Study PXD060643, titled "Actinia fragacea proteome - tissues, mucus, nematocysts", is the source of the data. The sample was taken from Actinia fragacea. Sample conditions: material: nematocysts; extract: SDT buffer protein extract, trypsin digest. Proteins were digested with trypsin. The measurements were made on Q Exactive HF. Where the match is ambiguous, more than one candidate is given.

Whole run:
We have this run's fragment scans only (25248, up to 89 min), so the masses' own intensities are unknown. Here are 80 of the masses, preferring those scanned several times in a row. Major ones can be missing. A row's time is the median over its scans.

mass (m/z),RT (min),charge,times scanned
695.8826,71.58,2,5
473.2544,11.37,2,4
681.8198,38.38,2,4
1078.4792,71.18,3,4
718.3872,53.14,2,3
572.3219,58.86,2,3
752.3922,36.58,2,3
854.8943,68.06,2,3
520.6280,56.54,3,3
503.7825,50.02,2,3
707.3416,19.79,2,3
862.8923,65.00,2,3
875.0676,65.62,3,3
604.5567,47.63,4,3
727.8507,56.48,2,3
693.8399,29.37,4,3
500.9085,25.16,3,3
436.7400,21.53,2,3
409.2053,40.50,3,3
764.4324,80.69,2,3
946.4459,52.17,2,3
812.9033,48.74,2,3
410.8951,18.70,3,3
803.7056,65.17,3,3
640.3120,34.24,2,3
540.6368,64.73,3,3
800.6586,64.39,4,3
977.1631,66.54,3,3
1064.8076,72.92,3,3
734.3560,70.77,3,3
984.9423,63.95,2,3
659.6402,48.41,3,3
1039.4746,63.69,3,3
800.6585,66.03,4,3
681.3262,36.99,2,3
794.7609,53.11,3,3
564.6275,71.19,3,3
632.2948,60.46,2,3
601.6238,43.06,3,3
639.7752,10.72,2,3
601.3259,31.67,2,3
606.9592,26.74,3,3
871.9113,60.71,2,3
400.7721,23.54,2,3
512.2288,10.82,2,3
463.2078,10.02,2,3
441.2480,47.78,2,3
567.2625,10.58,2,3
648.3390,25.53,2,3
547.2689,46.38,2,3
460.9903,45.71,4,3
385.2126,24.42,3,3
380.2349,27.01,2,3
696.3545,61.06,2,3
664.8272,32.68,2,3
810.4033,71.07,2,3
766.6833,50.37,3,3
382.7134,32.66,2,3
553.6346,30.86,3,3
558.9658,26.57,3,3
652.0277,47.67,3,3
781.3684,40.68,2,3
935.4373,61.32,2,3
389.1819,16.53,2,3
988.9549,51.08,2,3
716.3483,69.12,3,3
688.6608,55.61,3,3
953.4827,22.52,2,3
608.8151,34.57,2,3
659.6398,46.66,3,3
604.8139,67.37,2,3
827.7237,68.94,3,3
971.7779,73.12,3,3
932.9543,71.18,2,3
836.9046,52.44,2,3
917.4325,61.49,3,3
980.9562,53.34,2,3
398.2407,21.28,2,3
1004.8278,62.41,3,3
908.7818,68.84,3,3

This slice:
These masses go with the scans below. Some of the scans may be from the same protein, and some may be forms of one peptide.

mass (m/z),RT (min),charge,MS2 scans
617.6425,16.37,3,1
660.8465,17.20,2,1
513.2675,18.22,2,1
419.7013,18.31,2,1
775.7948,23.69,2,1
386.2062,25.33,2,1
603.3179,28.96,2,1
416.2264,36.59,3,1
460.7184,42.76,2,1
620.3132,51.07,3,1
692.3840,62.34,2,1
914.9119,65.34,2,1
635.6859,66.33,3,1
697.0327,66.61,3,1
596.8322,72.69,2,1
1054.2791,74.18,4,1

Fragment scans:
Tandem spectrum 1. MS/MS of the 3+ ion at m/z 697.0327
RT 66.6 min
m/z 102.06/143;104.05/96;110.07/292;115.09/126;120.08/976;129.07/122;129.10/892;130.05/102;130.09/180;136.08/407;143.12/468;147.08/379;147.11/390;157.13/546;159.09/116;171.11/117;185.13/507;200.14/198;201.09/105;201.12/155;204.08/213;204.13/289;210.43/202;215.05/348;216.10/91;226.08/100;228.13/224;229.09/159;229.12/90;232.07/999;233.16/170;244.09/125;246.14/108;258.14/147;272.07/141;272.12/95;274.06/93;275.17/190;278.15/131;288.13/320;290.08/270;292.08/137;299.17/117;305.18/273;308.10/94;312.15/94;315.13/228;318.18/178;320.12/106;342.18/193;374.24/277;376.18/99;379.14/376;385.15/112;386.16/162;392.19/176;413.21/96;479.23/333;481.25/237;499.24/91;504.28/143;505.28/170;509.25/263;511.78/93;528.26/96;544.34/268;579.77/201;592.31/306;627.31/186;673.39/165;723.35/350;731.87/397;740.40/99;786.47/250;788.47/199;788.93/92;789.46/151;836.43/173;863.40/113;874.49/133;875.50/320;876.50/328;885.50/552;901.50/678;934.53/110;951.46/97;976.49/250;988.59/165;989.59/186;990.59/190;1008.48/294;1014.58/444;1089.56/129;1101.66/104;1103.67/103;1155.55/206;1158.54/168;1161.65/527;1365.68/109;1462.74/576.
Peak labels:
  147.11 y1 +K
  278.15 y2 +M
  392.19 y3 +N
  479.23 y4 +S
  592.31 y5 +L
  723.35 y6 +M
  836.43 y7 +L
  951.46 y8 +D
  1008.48 y9 +G
  1155.55 y10 +F
  1365.68 y12 +PI
  1462.74 y13 +P
  731.87 y13++
  185.13 b2 +IA
  499.24 b5 +ENA
  934.53 b9
  129.10 y1-H2O
  130.09 y1-NH3
  157.13 a2
  315.13 int AEN
  320.12 int FGD
  386.16 int AENA
  627.31 int PPIFGD
  102.06 E immonium
  104.05 M immonium
  120.08 F immonium
Candidate: IAENAKPPIFGDLMLSNMK
ID confidence: firm
Runners-up: none in contention

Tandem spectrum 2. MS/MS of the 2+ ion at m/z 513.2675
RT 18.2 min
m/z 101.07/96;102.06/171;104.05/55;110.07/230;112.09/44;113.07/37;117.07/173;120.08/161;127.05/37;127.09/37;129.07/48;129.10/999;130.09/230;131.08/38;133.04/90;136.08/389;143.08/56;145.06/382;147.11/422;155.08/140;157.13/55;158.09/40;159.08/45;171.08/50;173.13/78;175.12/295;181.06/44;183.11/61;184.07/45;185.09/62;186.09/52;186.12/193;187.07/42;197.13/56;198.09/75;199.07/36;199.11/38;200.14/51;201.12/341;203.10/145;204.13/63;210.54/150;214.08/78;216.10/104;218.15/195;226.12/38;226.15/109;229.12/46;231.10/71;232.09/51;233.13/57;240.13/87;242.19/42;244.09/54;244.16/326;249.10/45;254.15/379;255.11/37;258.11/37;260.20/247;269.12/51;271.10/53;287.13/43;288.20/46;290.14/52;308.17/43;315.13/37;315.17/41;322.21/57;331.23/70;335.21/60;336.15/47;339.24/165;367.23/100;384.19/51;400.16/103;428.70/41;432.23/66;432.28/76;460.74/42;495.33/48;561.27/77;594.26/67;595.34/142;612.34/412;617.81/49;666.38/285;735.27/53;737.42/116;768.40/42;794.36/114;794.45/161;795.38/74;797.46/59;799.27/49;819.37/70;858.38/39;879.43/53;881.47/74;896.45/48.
Peak labels:
  147.11 y1 +K
  218.15 y2 +A
  331.23 y3 +I
  432.28 y4 +T
  595.34 y5 +Y
  666.38 y6 +A
  737.42 y7 +A
  881.47 y9 +SG
  145.06 b2 +SG
  232.09 b3 +S
  879.43 b10
  129.10 y1-H2O
  130.09 y1-NH3
  200.14 y2-H2O
  201.12 y2-NH3
  432.23 y9-H2O++
  460.74 y10-H2O++
  127.05 b2-H2O
  214.08 b3-H2O
  271.10 b4-H2O
  117.07 a2
  198.09 int SGA-H2O
  216.10 int SGA
  287.13 int SGAA
  336.15 int AYT
  136.08 Y immonium
Candidate: SGSGAAYTIAK
ID confidence: firm
Runners-up: none in contention

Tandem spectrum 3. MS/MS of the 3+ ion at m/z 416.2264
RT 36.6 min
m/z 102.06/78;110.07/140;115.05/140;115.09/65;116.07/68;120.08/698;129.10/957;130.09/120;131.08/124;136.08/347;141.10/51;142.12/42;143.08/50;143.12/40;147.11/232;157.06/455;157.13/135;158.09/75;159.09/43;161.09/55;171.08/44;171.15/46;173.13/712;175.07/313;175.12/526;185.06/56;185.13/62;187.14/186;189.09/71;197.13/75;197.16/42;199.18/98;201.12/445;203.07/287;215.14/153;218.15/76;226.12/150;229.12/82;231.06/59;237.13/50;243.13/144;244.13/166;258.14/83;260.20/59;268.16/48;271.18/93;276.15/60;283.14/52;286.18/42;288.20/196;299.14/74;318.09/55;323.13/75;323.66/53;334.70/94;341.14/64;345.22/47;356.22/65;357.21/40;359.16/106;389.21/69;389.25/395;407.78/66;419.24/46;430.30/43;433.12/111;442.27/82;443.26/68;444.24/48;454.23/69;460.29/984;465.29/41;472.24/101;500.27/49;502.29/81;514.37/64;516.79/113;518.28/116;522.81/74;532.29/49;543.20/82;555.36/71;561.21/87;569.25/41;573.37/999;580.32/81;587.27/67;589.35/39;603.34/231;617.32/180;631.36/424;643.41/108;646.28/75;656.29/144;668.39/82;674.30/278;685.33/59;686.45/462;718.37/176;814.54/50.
Peak labels:
  175.12 y1 +R
  288.20 y2 +I
  389.25 y3 +T
  460.29 y4 +A
  573.37 y5 +L
  686.45 y6 +I
  814.54 y7 +K
  407.78 y7++
  465.29 y8++ +D
  522.81 y9++ +D
  580.32 y10++ +D
  203.07 b2 +SD
  318.09 b3 +D
  433.12 b4 +D
  561.21 b5 +K
  674.30 b6 +I
  158.09 y1-NH3
  271.18 y2-NH3
  442.27 y4-H2O
  443.26 y4-NH3
  555.36 y5-H2O
  185.06 b2-H2O
  543.20 b5-H2O
  656.29 b6-H2O
  175.07 a2
  268.16 int LAT-H2O
  286.18 int LAT
  357.21 int DKI
  359.16 int DDK
  472.24 int DDKI
Candidate: SDDDKILATIR
ID confidence: firm
Runners-up: none in contention

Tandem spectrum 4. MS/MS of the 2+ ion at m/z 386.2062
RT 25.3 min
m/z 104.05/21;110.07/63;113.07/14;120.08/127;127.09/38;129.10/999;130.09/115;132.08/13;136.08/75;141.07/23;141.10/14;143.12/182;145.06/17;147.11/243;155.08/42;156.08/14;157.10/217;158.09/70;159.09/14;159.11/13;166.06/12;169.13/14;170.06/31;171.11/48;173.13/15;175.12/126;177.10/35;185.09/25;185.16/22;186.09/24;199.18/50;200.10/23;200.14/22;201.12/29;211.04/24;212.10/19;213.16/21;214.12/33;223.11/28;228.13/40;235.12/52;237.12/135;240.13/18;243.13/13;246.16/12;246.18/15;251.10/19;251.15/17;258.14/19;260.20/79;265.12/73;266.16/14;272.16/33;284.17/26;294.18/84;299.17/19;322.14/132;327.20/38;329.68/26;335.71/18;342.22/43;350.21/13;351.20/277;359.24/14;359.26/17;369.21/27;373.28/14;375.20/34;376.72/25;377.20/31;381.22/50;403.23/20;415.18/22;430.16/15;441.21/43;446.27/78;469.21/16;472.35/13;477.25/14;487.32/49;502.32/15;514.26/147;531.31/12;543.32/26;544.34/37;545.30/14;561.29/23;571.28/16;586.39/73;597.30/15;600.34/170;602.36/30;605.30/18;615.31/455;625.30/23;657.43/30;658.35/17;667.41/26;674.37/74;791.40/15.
Peak labels:
  147.11 y1 +K
  294.18 y2 +F
  351.20 y3 +G
  514.26 y4 +Y
  615.31 y5 +T
  157.10 b2 +GV
  258.14 b3 +T
  625.30 b6 +YGF
  130.09 y1-NH3
  597.30 y5-H2O
  240.13 b3-H2O
  129.10 a2
  377.20 p-H2O++
  173.13 int VT-CO
  201.12 int VT
  237.12 int TY-CO
  265.12 int TY
  322.14 int TYG
  469.21 int TYGF
  120.08 F immonium
  136.08 Y immonium
Candidate: GVTYGFK
ID confidence: firm
Runners-up: none in contention

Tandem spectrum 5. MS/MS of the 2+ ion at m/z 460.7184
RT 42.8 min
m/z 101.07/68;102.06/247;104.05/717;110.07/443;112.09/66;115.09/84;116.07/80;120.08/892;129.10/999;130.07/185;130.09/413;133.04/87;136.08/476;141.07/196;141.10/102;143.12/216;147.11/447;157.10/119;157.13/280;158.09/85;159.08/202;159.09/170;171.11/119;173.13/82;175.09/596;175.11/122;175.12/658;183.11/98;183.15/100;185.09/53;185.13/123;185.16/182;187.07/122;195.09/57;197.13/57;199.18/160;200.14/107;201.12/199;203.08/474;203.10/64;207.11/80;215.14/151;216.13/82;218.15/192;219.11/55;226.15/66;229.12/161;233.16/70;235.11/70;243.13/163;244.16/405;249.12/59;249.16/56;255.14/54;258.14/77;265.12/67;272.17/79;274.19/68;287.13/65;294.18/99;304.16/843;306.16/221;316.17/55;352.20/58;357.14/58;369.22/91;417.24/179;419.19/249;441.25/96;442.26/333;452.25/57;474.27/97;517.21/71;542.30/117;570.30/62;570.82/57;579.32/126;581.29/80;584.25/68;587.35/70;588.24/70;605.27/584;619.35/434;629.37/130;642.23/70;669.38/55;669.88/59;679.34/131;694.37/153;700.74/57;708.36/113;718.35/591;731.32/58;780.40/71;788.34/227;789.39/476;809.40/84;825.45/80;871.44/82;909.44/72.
Peak labels:
  175.12 y1 +R
  304.16 y2 +E
  419.19 y3 +D
  605.27 y4 +W
  718.35 y5 +L
  789.39 y6 +A
  203.08 b2 +MA
  316.17 b3 +L
  158.09 y1-NH3
  287.13 y2-NH3
  588.24 y4-NH3
  175.09 a2
  102.06 E immonium
  104.05 M immonium
  112.09 R-NH3 immonium
  159.09 W immonium
Candidate: MALWDER
ID confidence: firm
Runners-up: none in contention

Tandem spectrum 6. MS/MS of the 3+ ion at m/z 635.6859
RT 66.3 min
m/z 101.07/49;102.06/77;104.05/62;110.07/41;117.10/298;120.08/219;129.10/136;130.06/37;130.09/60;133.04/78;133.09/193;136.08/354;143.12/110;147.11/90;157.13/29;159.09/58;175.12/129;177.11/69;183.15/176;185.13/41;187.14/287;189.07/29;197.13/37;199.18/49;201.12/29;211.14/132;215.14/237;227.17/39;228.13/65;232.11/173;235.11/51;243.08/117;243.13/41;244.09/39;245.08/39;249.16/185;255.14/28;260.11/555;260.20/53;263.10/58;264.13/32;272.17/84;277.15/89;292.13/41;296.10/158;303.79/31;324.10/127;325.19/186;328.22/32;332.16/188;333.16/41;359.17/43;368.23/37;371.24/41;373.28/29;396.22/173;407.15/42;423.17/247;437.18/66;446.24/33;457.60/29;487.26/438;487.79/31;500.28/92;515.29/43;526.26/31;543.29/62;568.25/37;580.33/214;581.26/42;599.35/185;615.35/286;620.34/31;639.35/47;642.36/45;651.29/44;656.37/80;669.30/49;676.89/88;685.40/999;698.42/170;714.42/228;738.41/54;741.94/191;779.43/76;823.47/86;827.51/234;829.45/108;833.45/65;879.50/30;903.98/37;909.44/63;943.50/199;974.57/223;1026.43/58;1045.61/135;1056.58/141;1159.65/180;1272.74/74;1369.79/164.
Peak labels:
  175.12 y1 +R
  487.26 y4 +PSQ
  615.35 y5 +K
  714.42 y6 +V
  827.51 y7 +L
  974.57 y8 +F
  487.79 y8++
  1045.61 y9 +A
  1159.65 y10 +N
  580.33 y10++
  1272.74 y11 +L
  1369.79 y12 +P
  685.40 y12++
  741.94 y13++ +L
  823.47 y14++ +Y
  260.11 b2 +VC[+57.0215]
  423.17 b3 +Y
  676.89 y12-NH3++
  232.11 a2
  183.15 int LP-CO
  211.14 int LP
  228.13 int LN
  249.16 int YL-CO
  277.15 int YL
  296.10 int C[+57.0215]Y-CO
  324.10 int C[+57.0215]Y
  325.19 int PLN
  396.22 int PLNA
  437.18 int C[+57.0215]YL
  446.24 int LNAF
  543.29 int PLNAF
  656.37 int PLNAFL
  101.07 Q immonium
  120.08 F immonium
  133.04 C(cam) immonium
  136.08 Y immonium
Candidate: VC[+57.0215]YLPLNAFLVKPSQR
ID confidence: firm
Runners-up: none in contention

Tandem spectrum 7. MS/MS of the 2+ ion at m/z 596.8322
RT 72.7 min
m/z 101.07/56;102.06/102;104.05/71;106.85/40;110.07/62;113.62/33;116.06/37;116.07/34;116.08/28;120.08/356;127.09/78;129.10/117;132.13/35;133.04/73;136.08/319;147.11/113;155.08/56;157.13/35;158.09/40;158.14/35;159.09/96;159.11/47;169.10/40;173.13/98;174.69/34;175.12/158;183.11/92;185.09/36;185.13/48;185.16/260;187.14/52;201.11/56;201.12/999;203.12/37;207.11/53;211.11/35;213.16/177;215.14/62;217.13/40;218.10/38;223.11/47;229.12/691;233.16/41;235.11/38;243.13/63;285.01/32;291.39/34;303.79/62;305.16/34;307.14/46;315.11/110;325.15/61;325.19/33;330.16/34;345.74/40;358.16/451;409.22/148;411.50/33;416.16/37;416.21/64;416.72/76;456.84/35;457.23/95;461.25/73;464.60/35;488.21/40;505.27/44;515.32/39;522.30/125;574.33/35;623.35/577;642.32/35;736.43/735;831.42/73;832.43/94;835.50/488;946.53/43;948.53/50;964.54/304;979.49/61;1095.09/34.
Peak labels:
  175.12 y1 +R
  409.22 y3 +SF
  522.30 y4 +I
  623.35 y5 +T
  736.43 y6 +I
  835.50 y7 +V
  964.54 y8 +E
  229.12 b2 +DL
  358.16 b3 +E
  457.23 b4 +V
  158.09 y1-NH3
  305.16 y2-NH3
  505.27 y4-NH3
  946.53 y8-H2O
  211.11 b2-H2O
  201.12 a2
  330.16 a3
  185.16 int VI-CO
  187.14 int IT-CO
  207.11 int SF-CO
  213.16 int VI
  215.14 int IT
  235.11 int SF
  243.13 int LE
  102.06 E immonium
  120.08 F immonium
Candidate: DLEVITISFR
ID confidence: firm
Runners-up: none in contention

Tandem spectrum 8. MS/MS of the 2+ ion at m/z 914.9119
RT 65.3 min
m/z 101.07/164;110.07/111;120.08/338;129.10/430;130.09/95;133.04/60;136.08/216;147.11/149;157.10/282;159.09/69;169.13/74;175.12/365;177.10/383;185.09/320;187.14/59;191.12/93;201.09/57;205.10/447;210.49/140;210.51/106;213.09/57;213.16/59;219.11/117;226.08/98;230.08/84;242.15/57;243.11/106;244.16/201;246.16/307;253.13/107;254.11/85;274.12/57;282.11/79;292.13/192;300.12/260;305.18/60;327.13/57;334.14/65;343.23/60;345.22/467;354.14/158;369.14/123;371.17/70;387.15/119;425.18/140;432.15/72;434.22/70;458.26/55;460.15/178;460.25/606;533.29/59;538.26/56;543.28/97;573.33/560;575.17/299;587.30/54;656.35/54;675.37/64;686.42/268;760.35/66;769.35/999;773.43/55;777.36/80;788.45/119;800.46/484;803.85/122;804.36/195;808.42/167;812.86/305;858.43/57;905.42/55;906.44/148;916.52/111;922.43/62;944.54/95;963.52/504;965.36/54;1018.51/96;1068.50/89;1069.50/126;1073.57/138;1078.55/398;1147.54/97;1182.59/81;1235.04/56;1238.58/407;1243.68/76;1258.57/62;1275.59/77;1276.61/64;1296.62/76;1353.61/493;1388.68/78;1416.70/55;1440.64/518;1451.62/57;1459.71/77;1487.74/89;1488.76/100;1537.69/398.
Peak labels:
  175.12 y1 +R
  246.16 y2 +A
  345.22 y3 +V
  460.25 y4 +D
  573.33 y5 +L
  686.42 y6 +L
  800.46 y7 +N
  963.52 y8 +Y
  1078.55 y9 +D
  1238.58 y10 +C[+57.0215]
  1353.61 y11 +D
  1440.64 y12 +S
  1537.69 y13 +P
  769.35 y13++
  812.86 y14++ +S
  205.10 b2 +GF
  292.13 b3 +S
  760.35 y13-H2O++
  803.85 y14-H2O++
  804.36 y14-NH3++
  274.12 b3-H2O
  371.17 b4-H2O
  177.10 a2
  157.10 int SP-CO
  185.09 int SP
  282.11 int PSD-H2O
  300.12 int PSD
  387.15 int SPSD
  460.15 int PSDC[+57.0215]
  575.17 int PSDC[+57.0215]D
  120.08 F immonium
  133.04 C(cam) immonium
  136.08 Y immonium
Candidate: GFSPSDC[+57.0215]DYNLLDVAR
ID confidence: firm
Runners-up: none in contention

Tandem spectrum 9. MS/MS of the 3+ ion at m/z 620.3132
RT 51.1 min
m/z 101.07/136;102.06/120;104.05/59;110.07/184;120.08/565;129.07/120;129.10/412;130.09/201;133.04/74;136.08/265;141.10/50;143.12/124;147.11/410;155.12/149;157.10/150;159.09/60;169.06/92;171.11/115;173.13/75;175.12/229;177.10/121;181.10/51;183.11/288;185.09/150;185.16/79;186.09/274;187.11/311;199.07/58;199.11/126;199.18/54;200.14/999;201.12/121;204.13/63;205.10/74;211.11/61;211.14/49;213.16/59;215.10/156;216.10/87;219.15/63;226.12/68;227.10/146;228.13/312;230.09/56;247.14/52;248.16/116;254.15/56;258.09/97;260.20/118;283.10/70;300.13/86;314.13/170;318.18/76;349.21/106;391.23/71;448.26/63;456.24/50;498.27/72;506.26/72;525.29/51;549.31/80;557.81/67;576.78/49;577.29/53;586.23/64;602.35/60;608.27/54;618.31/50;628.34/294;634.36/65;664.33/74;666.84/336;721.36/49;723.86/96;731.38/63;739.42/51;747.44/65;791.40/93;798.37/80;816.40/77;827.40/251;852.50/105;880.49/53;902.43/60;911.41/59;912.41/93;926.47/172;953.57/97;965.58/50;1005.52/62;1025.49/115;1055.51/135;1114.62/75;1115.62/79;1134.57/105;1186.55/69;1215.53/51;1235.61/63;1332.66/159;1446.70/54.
Peak labels:
  147.11 y1 +K
  260.20 y2 +I
  391.23 y3 +M
  506.26 y4 +D
  634.36 y5 +K
  747.44 y6 +I
  1005.52 y8 +EE
  1134.57 y9 +E
  1235.61 y10 +T
  618.31 y10++
  1332.66 y11 +P
  666.84 y11++
  1446.70 y12 +N
  723.86 y12++
  816.40 y14++ +GQ
  228.13 b2 +NL
  129.10 y1-H2O
  130.09 y1-NH3
  211.11 b2-NH3
  200.14 a2
  300.13 int GQN
  586.23 int PTEEE
  101.07 Q immonium
  102.06 E immonium
  104.05 M immonium
Candidate: NLGQNPTEEEIKDMIK
ID confidence: firm
Runners-up: none in contention

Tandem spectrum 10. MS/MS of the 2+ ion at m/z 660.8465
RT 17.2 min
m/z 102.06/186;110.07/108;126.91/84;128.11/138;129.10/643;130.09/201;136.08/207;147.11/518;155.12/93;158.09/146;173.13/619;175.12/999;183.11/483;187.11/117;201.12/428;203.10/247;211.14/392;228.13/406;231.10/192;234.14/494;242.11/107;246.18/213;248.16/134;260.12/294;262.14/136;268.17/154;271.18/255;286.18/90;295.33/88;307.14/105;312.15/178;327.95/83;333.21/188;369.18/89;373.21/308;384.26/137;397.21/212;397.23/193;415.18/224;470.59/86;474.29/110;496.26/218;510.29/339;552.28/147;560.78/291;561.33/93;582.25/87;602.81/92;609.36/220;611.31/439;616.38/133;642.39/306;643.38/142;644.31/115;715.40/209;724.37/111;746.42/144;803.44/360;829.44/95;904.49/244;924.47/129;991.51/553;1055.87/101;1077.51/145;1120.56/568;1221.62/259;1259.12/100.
Peak labels:
  147.11 y1 +K
  234.14 y2 +S
  397.21 y3 +Y
  510.29 y4 +L
  609.36 y5 +V
  746.42 y6 +H
  803.44 y7 +G
  904.49 y8 +T
  991.51 y9 +S
  496.26 y9++
  1120.56 y10 +E
  560.78 y10++
  1221.62 y11 +T
  611.31 y11++
  201.12 b2 +VT
  924.47 b9
  129.10 y1-H2O
  130.09 y1-NH3
  183.11 b2-H2O
  312.15 b3-H2O
  173.13 a2
  203.10 int TE-CO
  231.10 int TE
  102.06 E immonium
  110.07 H immonium
  136.08 Y immonium
Candidate: VTESTGHVLYSK
ID confidence: firm
Runners-up: none in contention

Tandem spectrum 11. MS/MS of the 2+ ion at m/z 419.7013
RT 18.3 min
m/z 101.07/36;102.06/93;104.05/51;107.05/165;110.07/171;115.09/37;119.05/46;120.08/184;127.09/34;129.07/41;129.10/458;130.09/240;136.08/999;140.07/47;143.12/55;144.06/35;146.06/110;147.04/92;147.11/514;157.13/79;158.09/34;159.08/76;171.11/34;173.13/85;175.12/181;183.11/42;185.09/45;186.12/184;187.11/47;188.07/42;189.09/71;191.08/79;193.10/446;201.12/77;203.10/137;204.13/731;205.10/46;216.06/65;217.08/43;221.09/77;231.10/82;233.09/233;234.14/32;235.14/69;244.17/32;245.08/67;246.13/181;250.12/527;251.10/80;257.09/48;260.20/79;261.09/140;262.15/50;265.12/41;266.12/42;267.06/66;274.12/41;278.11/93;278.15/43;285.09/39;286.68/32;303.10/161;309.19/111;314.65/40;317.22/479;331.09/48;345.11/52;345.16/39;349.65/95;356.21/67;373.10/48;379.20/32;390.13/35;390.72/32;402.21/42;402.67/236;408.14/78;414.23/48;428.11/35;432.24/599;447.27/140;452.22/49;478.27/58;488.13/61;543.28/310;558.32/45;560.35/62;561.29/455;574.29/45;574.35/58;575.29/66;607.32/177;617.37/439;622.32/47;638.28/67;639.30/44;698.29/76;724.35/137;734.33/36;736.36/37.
Peak labels:
  147.11 y1 +K
  204.13 y2 +G
  317.22 y3 +L
  432.24 y4 +D
  561.29 y5 +E
  724.35 y6 +Y
  278.11 b2 +NY
  129.10 y1-H2O
  130.09 y1-NH3
  186.12 y2-H2O
  187.11 y2-NH3
  414.23 y4-H2O
  543.28 y5-H2O
  261.09 b2-NH3
  390.13 b3-NH3
  250.12 a2
  143.12 int LG-CO
  171.11 int LG
  217.08 int ED-CO
  245.08 int ED
  408.14 int YED
  102.06 E immonium
  136.08 Y immonium
Candidate: NYEDLGK
ID confidence: firm
Runners-up: none in contention

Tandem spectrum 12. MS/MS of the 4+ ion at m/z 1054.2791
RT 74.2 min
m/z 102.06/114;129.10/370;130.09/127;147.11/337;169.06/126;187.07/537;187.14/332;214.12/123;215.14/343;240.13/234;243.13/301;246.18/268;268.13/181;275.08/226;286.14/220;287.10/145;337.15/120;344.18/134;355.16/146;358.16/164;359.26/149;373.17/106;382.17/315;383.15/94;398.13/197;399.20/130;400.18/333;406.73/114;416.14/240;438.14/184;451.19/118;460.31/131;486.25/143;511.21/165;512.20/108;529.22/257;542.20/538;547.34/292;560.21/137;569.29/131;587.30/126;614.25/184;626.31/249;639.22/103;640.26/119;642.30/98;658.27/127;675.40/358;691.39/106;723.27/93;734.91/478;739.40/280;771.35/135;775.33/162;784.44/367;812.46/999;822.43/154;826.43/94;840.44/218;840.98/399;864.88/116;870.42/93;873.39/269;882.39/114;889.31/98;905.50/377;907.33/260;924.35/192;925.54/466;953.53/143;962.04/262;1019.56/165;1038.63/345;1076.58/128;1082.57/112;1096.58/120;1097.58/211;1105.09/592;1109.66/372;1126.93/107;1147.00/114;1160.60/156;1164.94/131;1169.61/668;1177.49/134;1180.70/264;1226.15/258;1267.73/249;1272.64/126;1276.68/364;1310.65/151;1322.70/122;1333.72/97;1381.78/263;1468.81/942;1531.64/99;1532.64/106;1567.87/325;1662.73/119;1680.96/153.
Peak labels:
  147.11 y1 +K
  246.18 y2 +V
  359.26 y3 +L
  460.31 y4 +T
  547.34 y5 +S
  675.40 y6 +Q
  812.46 y7 +H
  406.73 y7++
  925.54 y8 +I
  1038.63 y9 +L
  1109.66 y10 +A
  1180.70 y11 +A
  1267.73 y12 +S
  1381.78 y13 +N
  691.39 y13++
  1468.81 y14 +S
  734.91 y14++
  1567.87 y15 +V
  784.44 y15++
  1680.96 y16 +L
  840.98 y16++
  905.50 y17++ +E
  962.04 y18++ +L
  1019.56 y19++ +D
  1076.58 y20++ +N
  1105.09 y21++ +G
  1169.61 y22++ +E
  1226.15 y23++ +I
  1276.68 y24++ +T
  1097.58 y31+++
  187.07 b2 +EG
  286.14 b3 +V
  400.18 b4 +N
  560.21 b5 +C[+57.0215]
  723.27 b6 +Y
  924.35 b8 +NS
  1177.49 b11 +PGV
  775.33 b14++ +KDE
  1662.73 b15 +I
  882.39 b16++ +T
  129.10 y1-H2O
  130.09 y1-NH3
  953.53 y18-NH3++
  1096.58 y21-NH3++
  1160.60 y22-H2O++
  169.06 b2-H2O
  268.13 b3-H2O
  382.17 b4-H2O
  383.15 b4-NH3
  542.20 b5-H2O
  907.33 b8-NH3
  1531.64 b14-H2O
  1532.64 b14-NH3
  873.39 b16-H2O++
  102.06 a1
  187.14 int IT-CO
  214.12 int VN
  215.14 int IT
  243.13 int EI
  275.08 int NC[+57.0215]
  287.10 int GND
  344.18 int EIT
  355.16 int KDE-H2O
  358.16 int DEI
  373.17 int KDE
  416.14 int EGND
  438.14 int NC[+57.0215]Y
  486.25 int KDEI
  626.31 int PGVKDE
Candidate: EGVNC[+57.0215]YNSPGVKDEITIEGNDLELVSNSAALIHQSTLVK
ID confidence: firm
Runners-up: none in contention

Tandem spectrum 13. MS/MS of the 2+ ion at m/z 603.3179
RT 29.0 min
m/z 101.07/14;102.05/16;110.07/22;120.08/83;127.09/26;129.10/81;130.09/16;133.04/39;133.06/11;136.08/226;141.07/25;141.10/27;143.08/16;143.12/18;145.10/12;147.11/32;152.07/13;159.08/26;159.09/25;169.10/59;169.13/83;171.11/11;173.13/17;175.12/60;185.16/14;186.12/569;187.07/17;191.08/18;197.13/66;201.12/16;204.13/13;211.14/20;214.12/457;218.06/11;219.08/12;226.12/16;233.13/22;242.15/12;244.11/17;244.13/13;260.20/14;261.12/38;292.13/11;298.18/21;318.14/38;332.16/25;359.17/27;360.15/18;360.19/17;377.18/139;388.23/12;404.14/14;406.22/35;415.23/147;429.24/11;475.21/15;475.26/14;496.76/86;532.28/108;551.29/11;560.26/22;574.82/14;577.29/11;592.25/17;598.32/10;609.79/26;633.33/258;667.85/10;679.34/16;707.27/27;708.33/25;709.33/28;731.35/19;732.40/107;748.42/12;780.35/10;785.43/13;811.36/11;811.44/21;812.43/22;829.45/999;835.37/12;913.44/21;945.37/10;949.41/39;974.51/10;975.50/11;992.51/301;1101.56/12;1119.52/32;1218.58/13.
Peak labels:
  175.12 y1 +R
  388.23 y4 +GVG
  475.26 y5 +S
  532.28 y6 +G
  633.33 y7 +T
  732.40 y8 +V
  829.45 y9 +P
  415.23 y9++
  992.51 y10 +Y
  496.76 y10++
  214.12 b2 +NV
  377.18 b3 +Y
  811.44 y9-H2O
  812.43 y9-NH3
  406.22 y9-H2O++
  359.17 b3-H2O
  360.15 b3-NH3
  186.12 a2
  141.07 int TG-H2O
  159.08 int TG
  169.13 int PV-CO
  173.13 int VT-CO
  197.13 int PV
  201.12 int VT
  226.12 int SGV-H2O
  233.13 int YP-CO
  244.13 int SGV
  261.12 int YP
  298.18 int PVT
  360.19 int VYP
  136.08 Y immonium
Candidate: NVYPVTGSGVGR
ID confidence: firm
Runners-up: none in contention

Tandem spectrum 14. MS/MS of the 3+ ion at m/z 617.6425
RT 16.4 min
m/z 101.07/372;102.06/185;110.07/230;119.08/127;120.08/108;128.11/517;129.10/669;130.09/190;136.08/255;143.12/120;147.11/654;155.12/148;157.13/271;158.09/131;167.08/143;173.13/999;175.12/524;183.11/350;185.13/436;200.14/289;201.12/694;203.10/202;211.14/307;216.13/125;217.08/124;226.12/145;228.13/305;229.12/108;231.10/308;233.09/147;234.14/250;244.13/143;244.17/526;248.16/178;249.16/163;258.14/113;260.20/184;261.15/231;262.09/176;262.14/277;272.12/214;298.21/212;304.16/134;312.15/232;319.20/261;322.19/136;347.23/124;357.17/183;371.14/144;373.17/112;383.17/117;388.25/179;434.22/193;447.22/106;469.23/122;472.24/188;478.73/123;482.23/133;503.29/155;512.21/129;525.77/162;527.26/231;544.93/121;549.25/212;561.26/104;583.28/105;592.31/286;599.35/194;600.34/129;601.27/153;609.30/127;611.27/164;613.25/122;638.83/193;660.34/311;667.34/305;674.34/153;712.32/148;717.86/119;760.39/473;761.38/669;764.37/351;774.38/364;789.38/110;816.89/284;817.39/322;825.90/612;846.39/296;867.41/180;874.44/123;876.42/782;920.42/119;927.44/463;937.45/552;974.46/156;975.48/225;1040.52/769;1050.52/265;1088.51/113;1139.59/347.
Against scan 10, the neutral mass is about 530.23 Da heavier. Recurring here: that scan's b2 and y1. Moved by the same mass, divided by the ion's charge: scan 10's y2 to 764.37 (y7 here), y3 to 927.44 (y8 here), y4 to 1040.52 (y9 here), y5 to 1139.59 (y10 here), y9++ to 761.38 (y14++ here).
Peak labels:
  147.11 y1 +K
  248.16 y2 +T
  319.20 y3 +A
  434.22 y4 +D
  549.25 y5 +D
  764.37 y7 +SK
  927.44 y8 +Y
  1040.52 y9 +L
  1139.59 y10 +V
  638.83 y11++ +H
  667.34 y12++ +G
  717.86 y13++ +T
  761.38 y14++ +S
  825.90 y15++ +E
  876.42 y16++ +T
  201.12 b2 +VT
  712.32 b7
  129.10 y1-H2O
  130.09 y1-NH3
  816.89 y15-H2O++
  867.41 y16-H2O++
  183.11 b2-H2O
  312.15 b3-H2O
  173.13 a2
  383.17 int STGH
  102.06 E immonium
  110.07 H immonium
  136.08 Y immonium
  817.39 y15-H2O++ M+1
Candidate: VTESTGHVLYSKDDATK
ID confidence: firm
Runners-up: none in contention

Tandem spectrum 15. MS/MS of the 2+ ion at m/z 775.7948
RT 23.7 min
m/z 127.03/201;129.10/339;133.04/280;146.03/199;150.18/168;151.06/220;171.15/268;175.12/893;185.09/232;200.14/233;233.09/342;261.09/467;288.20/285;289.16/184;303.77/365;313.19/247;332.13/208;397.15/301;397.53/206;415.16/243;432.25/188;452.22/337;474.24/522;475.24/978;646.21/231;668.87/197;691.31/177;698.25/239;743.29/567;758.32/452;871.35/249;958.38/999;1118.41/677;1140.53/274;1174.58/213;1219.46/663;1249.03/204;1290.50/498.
Peak labels:
  175.12 y1 +R
  289.16 y2 +N
  452.22 y3 +Y
  743.29 y5 +C[+57.0215]M
  871.35 y6 +Q
  958.38 y7 +S
  1118.41 y8 +C[+57.0215]
  1219.46 y9 +T
  1290.50 y10 +A
  261.09 b2 +EM
  332.13 b3 +A
  415.16 b4-H2O
  233.09 a2
  133.04 C(cam) immonium
Candidate: EMATC[+57.0215]SQC[+57.0215]MYNR
ID confidence: firm
Runners-up: none in contention

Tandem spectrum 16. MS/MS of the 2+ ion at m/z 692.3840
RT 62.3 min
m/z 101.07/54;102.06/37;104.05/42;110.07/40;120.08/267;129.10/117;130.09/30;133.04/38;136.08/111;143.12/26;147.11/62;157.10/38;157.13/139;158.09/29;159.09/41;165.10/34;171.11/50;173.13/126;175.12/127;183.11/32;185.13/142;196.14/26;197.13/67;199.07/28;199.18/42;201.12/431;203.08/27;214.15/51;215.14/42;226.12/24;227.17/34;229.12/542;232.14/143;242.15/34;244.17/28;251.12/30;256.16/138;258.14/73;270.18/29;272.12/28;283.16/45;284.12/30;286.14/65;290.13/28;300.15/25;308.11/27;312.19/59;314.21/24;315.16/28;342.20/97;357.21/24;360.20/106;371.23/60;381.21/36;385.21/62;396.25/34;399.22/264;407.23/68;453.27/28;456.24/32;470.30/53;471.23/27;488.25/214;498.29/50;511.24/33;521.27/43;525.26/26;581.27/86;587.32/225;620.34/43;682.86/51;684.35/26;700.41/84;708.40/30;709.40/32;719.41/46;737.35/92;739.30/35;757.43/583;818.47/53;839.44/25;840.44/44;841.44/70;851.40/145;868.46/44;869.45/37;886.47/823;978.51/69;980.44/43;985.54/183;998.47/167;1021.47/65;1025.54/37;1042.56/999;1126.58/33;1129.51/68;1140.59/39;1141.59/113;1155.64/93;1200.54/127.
Peak labels:
  175.12 y1 +R
  232.14 y2 +G
  360.20 y3 +Q
  488.25 y4 +Q
  587.32 y5 +V
  700.41 y6 +L
  757.43 y7 +G
  886.47 y8 +E
  985.54 y9 +V
  1042.56 y10 +G
  1155.64 y11 +I
  229.12 b2 +DL
  342.20 b3 +I
  399.22 b4 +G
  498.29 b5 +V
  684.35 b7 +EG
  158.09 y1-NH3
  471.23 y4-NH3
  868.46 y8-H2O
  869.45 y8-NH3
  1025.54 y10-NH3
  381.21 b4-H2O
  201.12 a2
  314.21 a3
  371.23 a4
  470.30 a5
  129.10 int GV-CO
  143.12 int IG-CO
  157.10 int GV
  171.11 int IG
  199.18 int LI-CO
  227.17 int LI
  270.18 int IGV
  286.14 int GVE
  300.15 int EGL
  101.07 Q immonium
  102.06 E immonium
Candidate: DLIGVEGLVQQGR
ID confidence: firm
Runners-up: none in contention

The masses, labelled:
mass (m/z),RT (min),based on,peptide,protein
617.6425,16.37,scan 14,VTESTGHVLYSKDDATK,Transmembrane emp24 domain-containing protein 10-like (A0A6P8HEC6)
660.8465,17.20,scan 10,VTESTGHVLYSK,Transmembrane emp24 domain-containing protein 10-like (A0A6P8HEC6)
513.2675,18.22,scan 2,SGSGAAYTIAK,"FERM, ARHGEF and pleckstrin domain-containing protein 1-like (A0A6P8HFU6)"
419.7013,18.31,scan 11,NYEDLGK,Transmembrane emp24 domain-containing protein 10-like (A0A6P8HEC6)
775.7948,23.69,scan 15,EMATC[+57.0215]SQC[+57.0215]MYNR,"FERM, ARHGEF and pleckstrin domain-containing protein 1-like (A0A6P8HFU6)"
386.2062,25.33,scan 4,GVTYGFK,Large ribosomal subunit protein uL6 (A0A6P8IC26)
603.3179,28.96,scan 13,NVYPVTGSGVGR,Uncharacterized protein LOC116297793 (A0A6P8IB26)
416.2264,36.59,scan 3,SDDDKILATIR,Uncharacterized protein LOC116297793 (A0A6P8IB26)
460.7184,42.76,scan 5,MALWDER,"FERM, ARHGEF and pleckstrin domain-containing protein 1-like (A0A6P8HFU6)"
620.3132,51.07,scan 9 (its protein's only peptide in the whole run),NLGQNPTEEEIKDMIK,Calmodulin-like (A0A6P8IVY9) (rests on one peptide)
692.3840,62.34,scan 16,DLIGVEGLVQQGR,"FERM, ARHGEF and pleckstrin domain-containing protein 1-like (A0A6P8HFU6)"
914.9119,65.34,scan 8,GFSPSDC[+57.0215]DYNLLDVAR,"FERM, ARHGEF and pleckstrin domain-containing protein 1-like (A0A6P8HFU6)"
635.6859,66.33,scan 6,VC[+57.0215]YLPLNAFLVKPSQR,"FERM, ARHGEF and pleckstrin domain-containing protein 1-like (A0A6P8HFU6)"
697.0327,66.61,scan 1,IAENAKPPIFGDLMLSNMK,"FERM, ARHGEF and pleckstrin domain-containing protein 1-like (A0A6P8HFU6)"
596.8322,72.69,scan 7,DLEVITISFR,"FERM, ARHGEF and pleckstrin domain-containing protein 1-like (A0A6P8HFU6)"
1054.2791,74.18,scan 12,EGVNC[+57.0215]YNSPGVKDEITIEGNDLELVSNSAALIHQSTLVK,Large ribosomal subunit protein uL6 (A0A6P8IC26)

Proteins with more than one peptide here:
- Scans 1, 2, 5, 6, 7, 8, 15 and 16: 8 peptides of FERM, ARHGEF and pleckstrin domain-containing protein 1-like (LOC116291639, A0A6P8HFU6, Actinia tenebrosa). These scans cover residues 190-205, 687-697, 709-718, 757-782, 823-838, 896-908 and 1010-1021 of its 1261 residues.
- Scans 3 and 13: 2 peptides of Uncharacterized protein LOC116297793 (LOC116297793, A0A6P8IB26, Actinia tenebrosa). These scans cover residues 194-205 and 395-405 of its 865 residues.
- Scans 4 and 12: 2 peptides of Large ribosomal subunit protein uL6 (LOC116300284, A0A6P8IC26, Actinia tenebrosa). These scans cover residues 81-87 and 128-166 of its 189 residues.
- Scans 10, 11 and 14: 3 peptides of Transmembrane emp24 domain-containing protein 10-like (LOC116291098, A0A6P8HEC6, Actinia tenebrosa). These scans cover residues 63-79 and 122-128 of its 207 residues.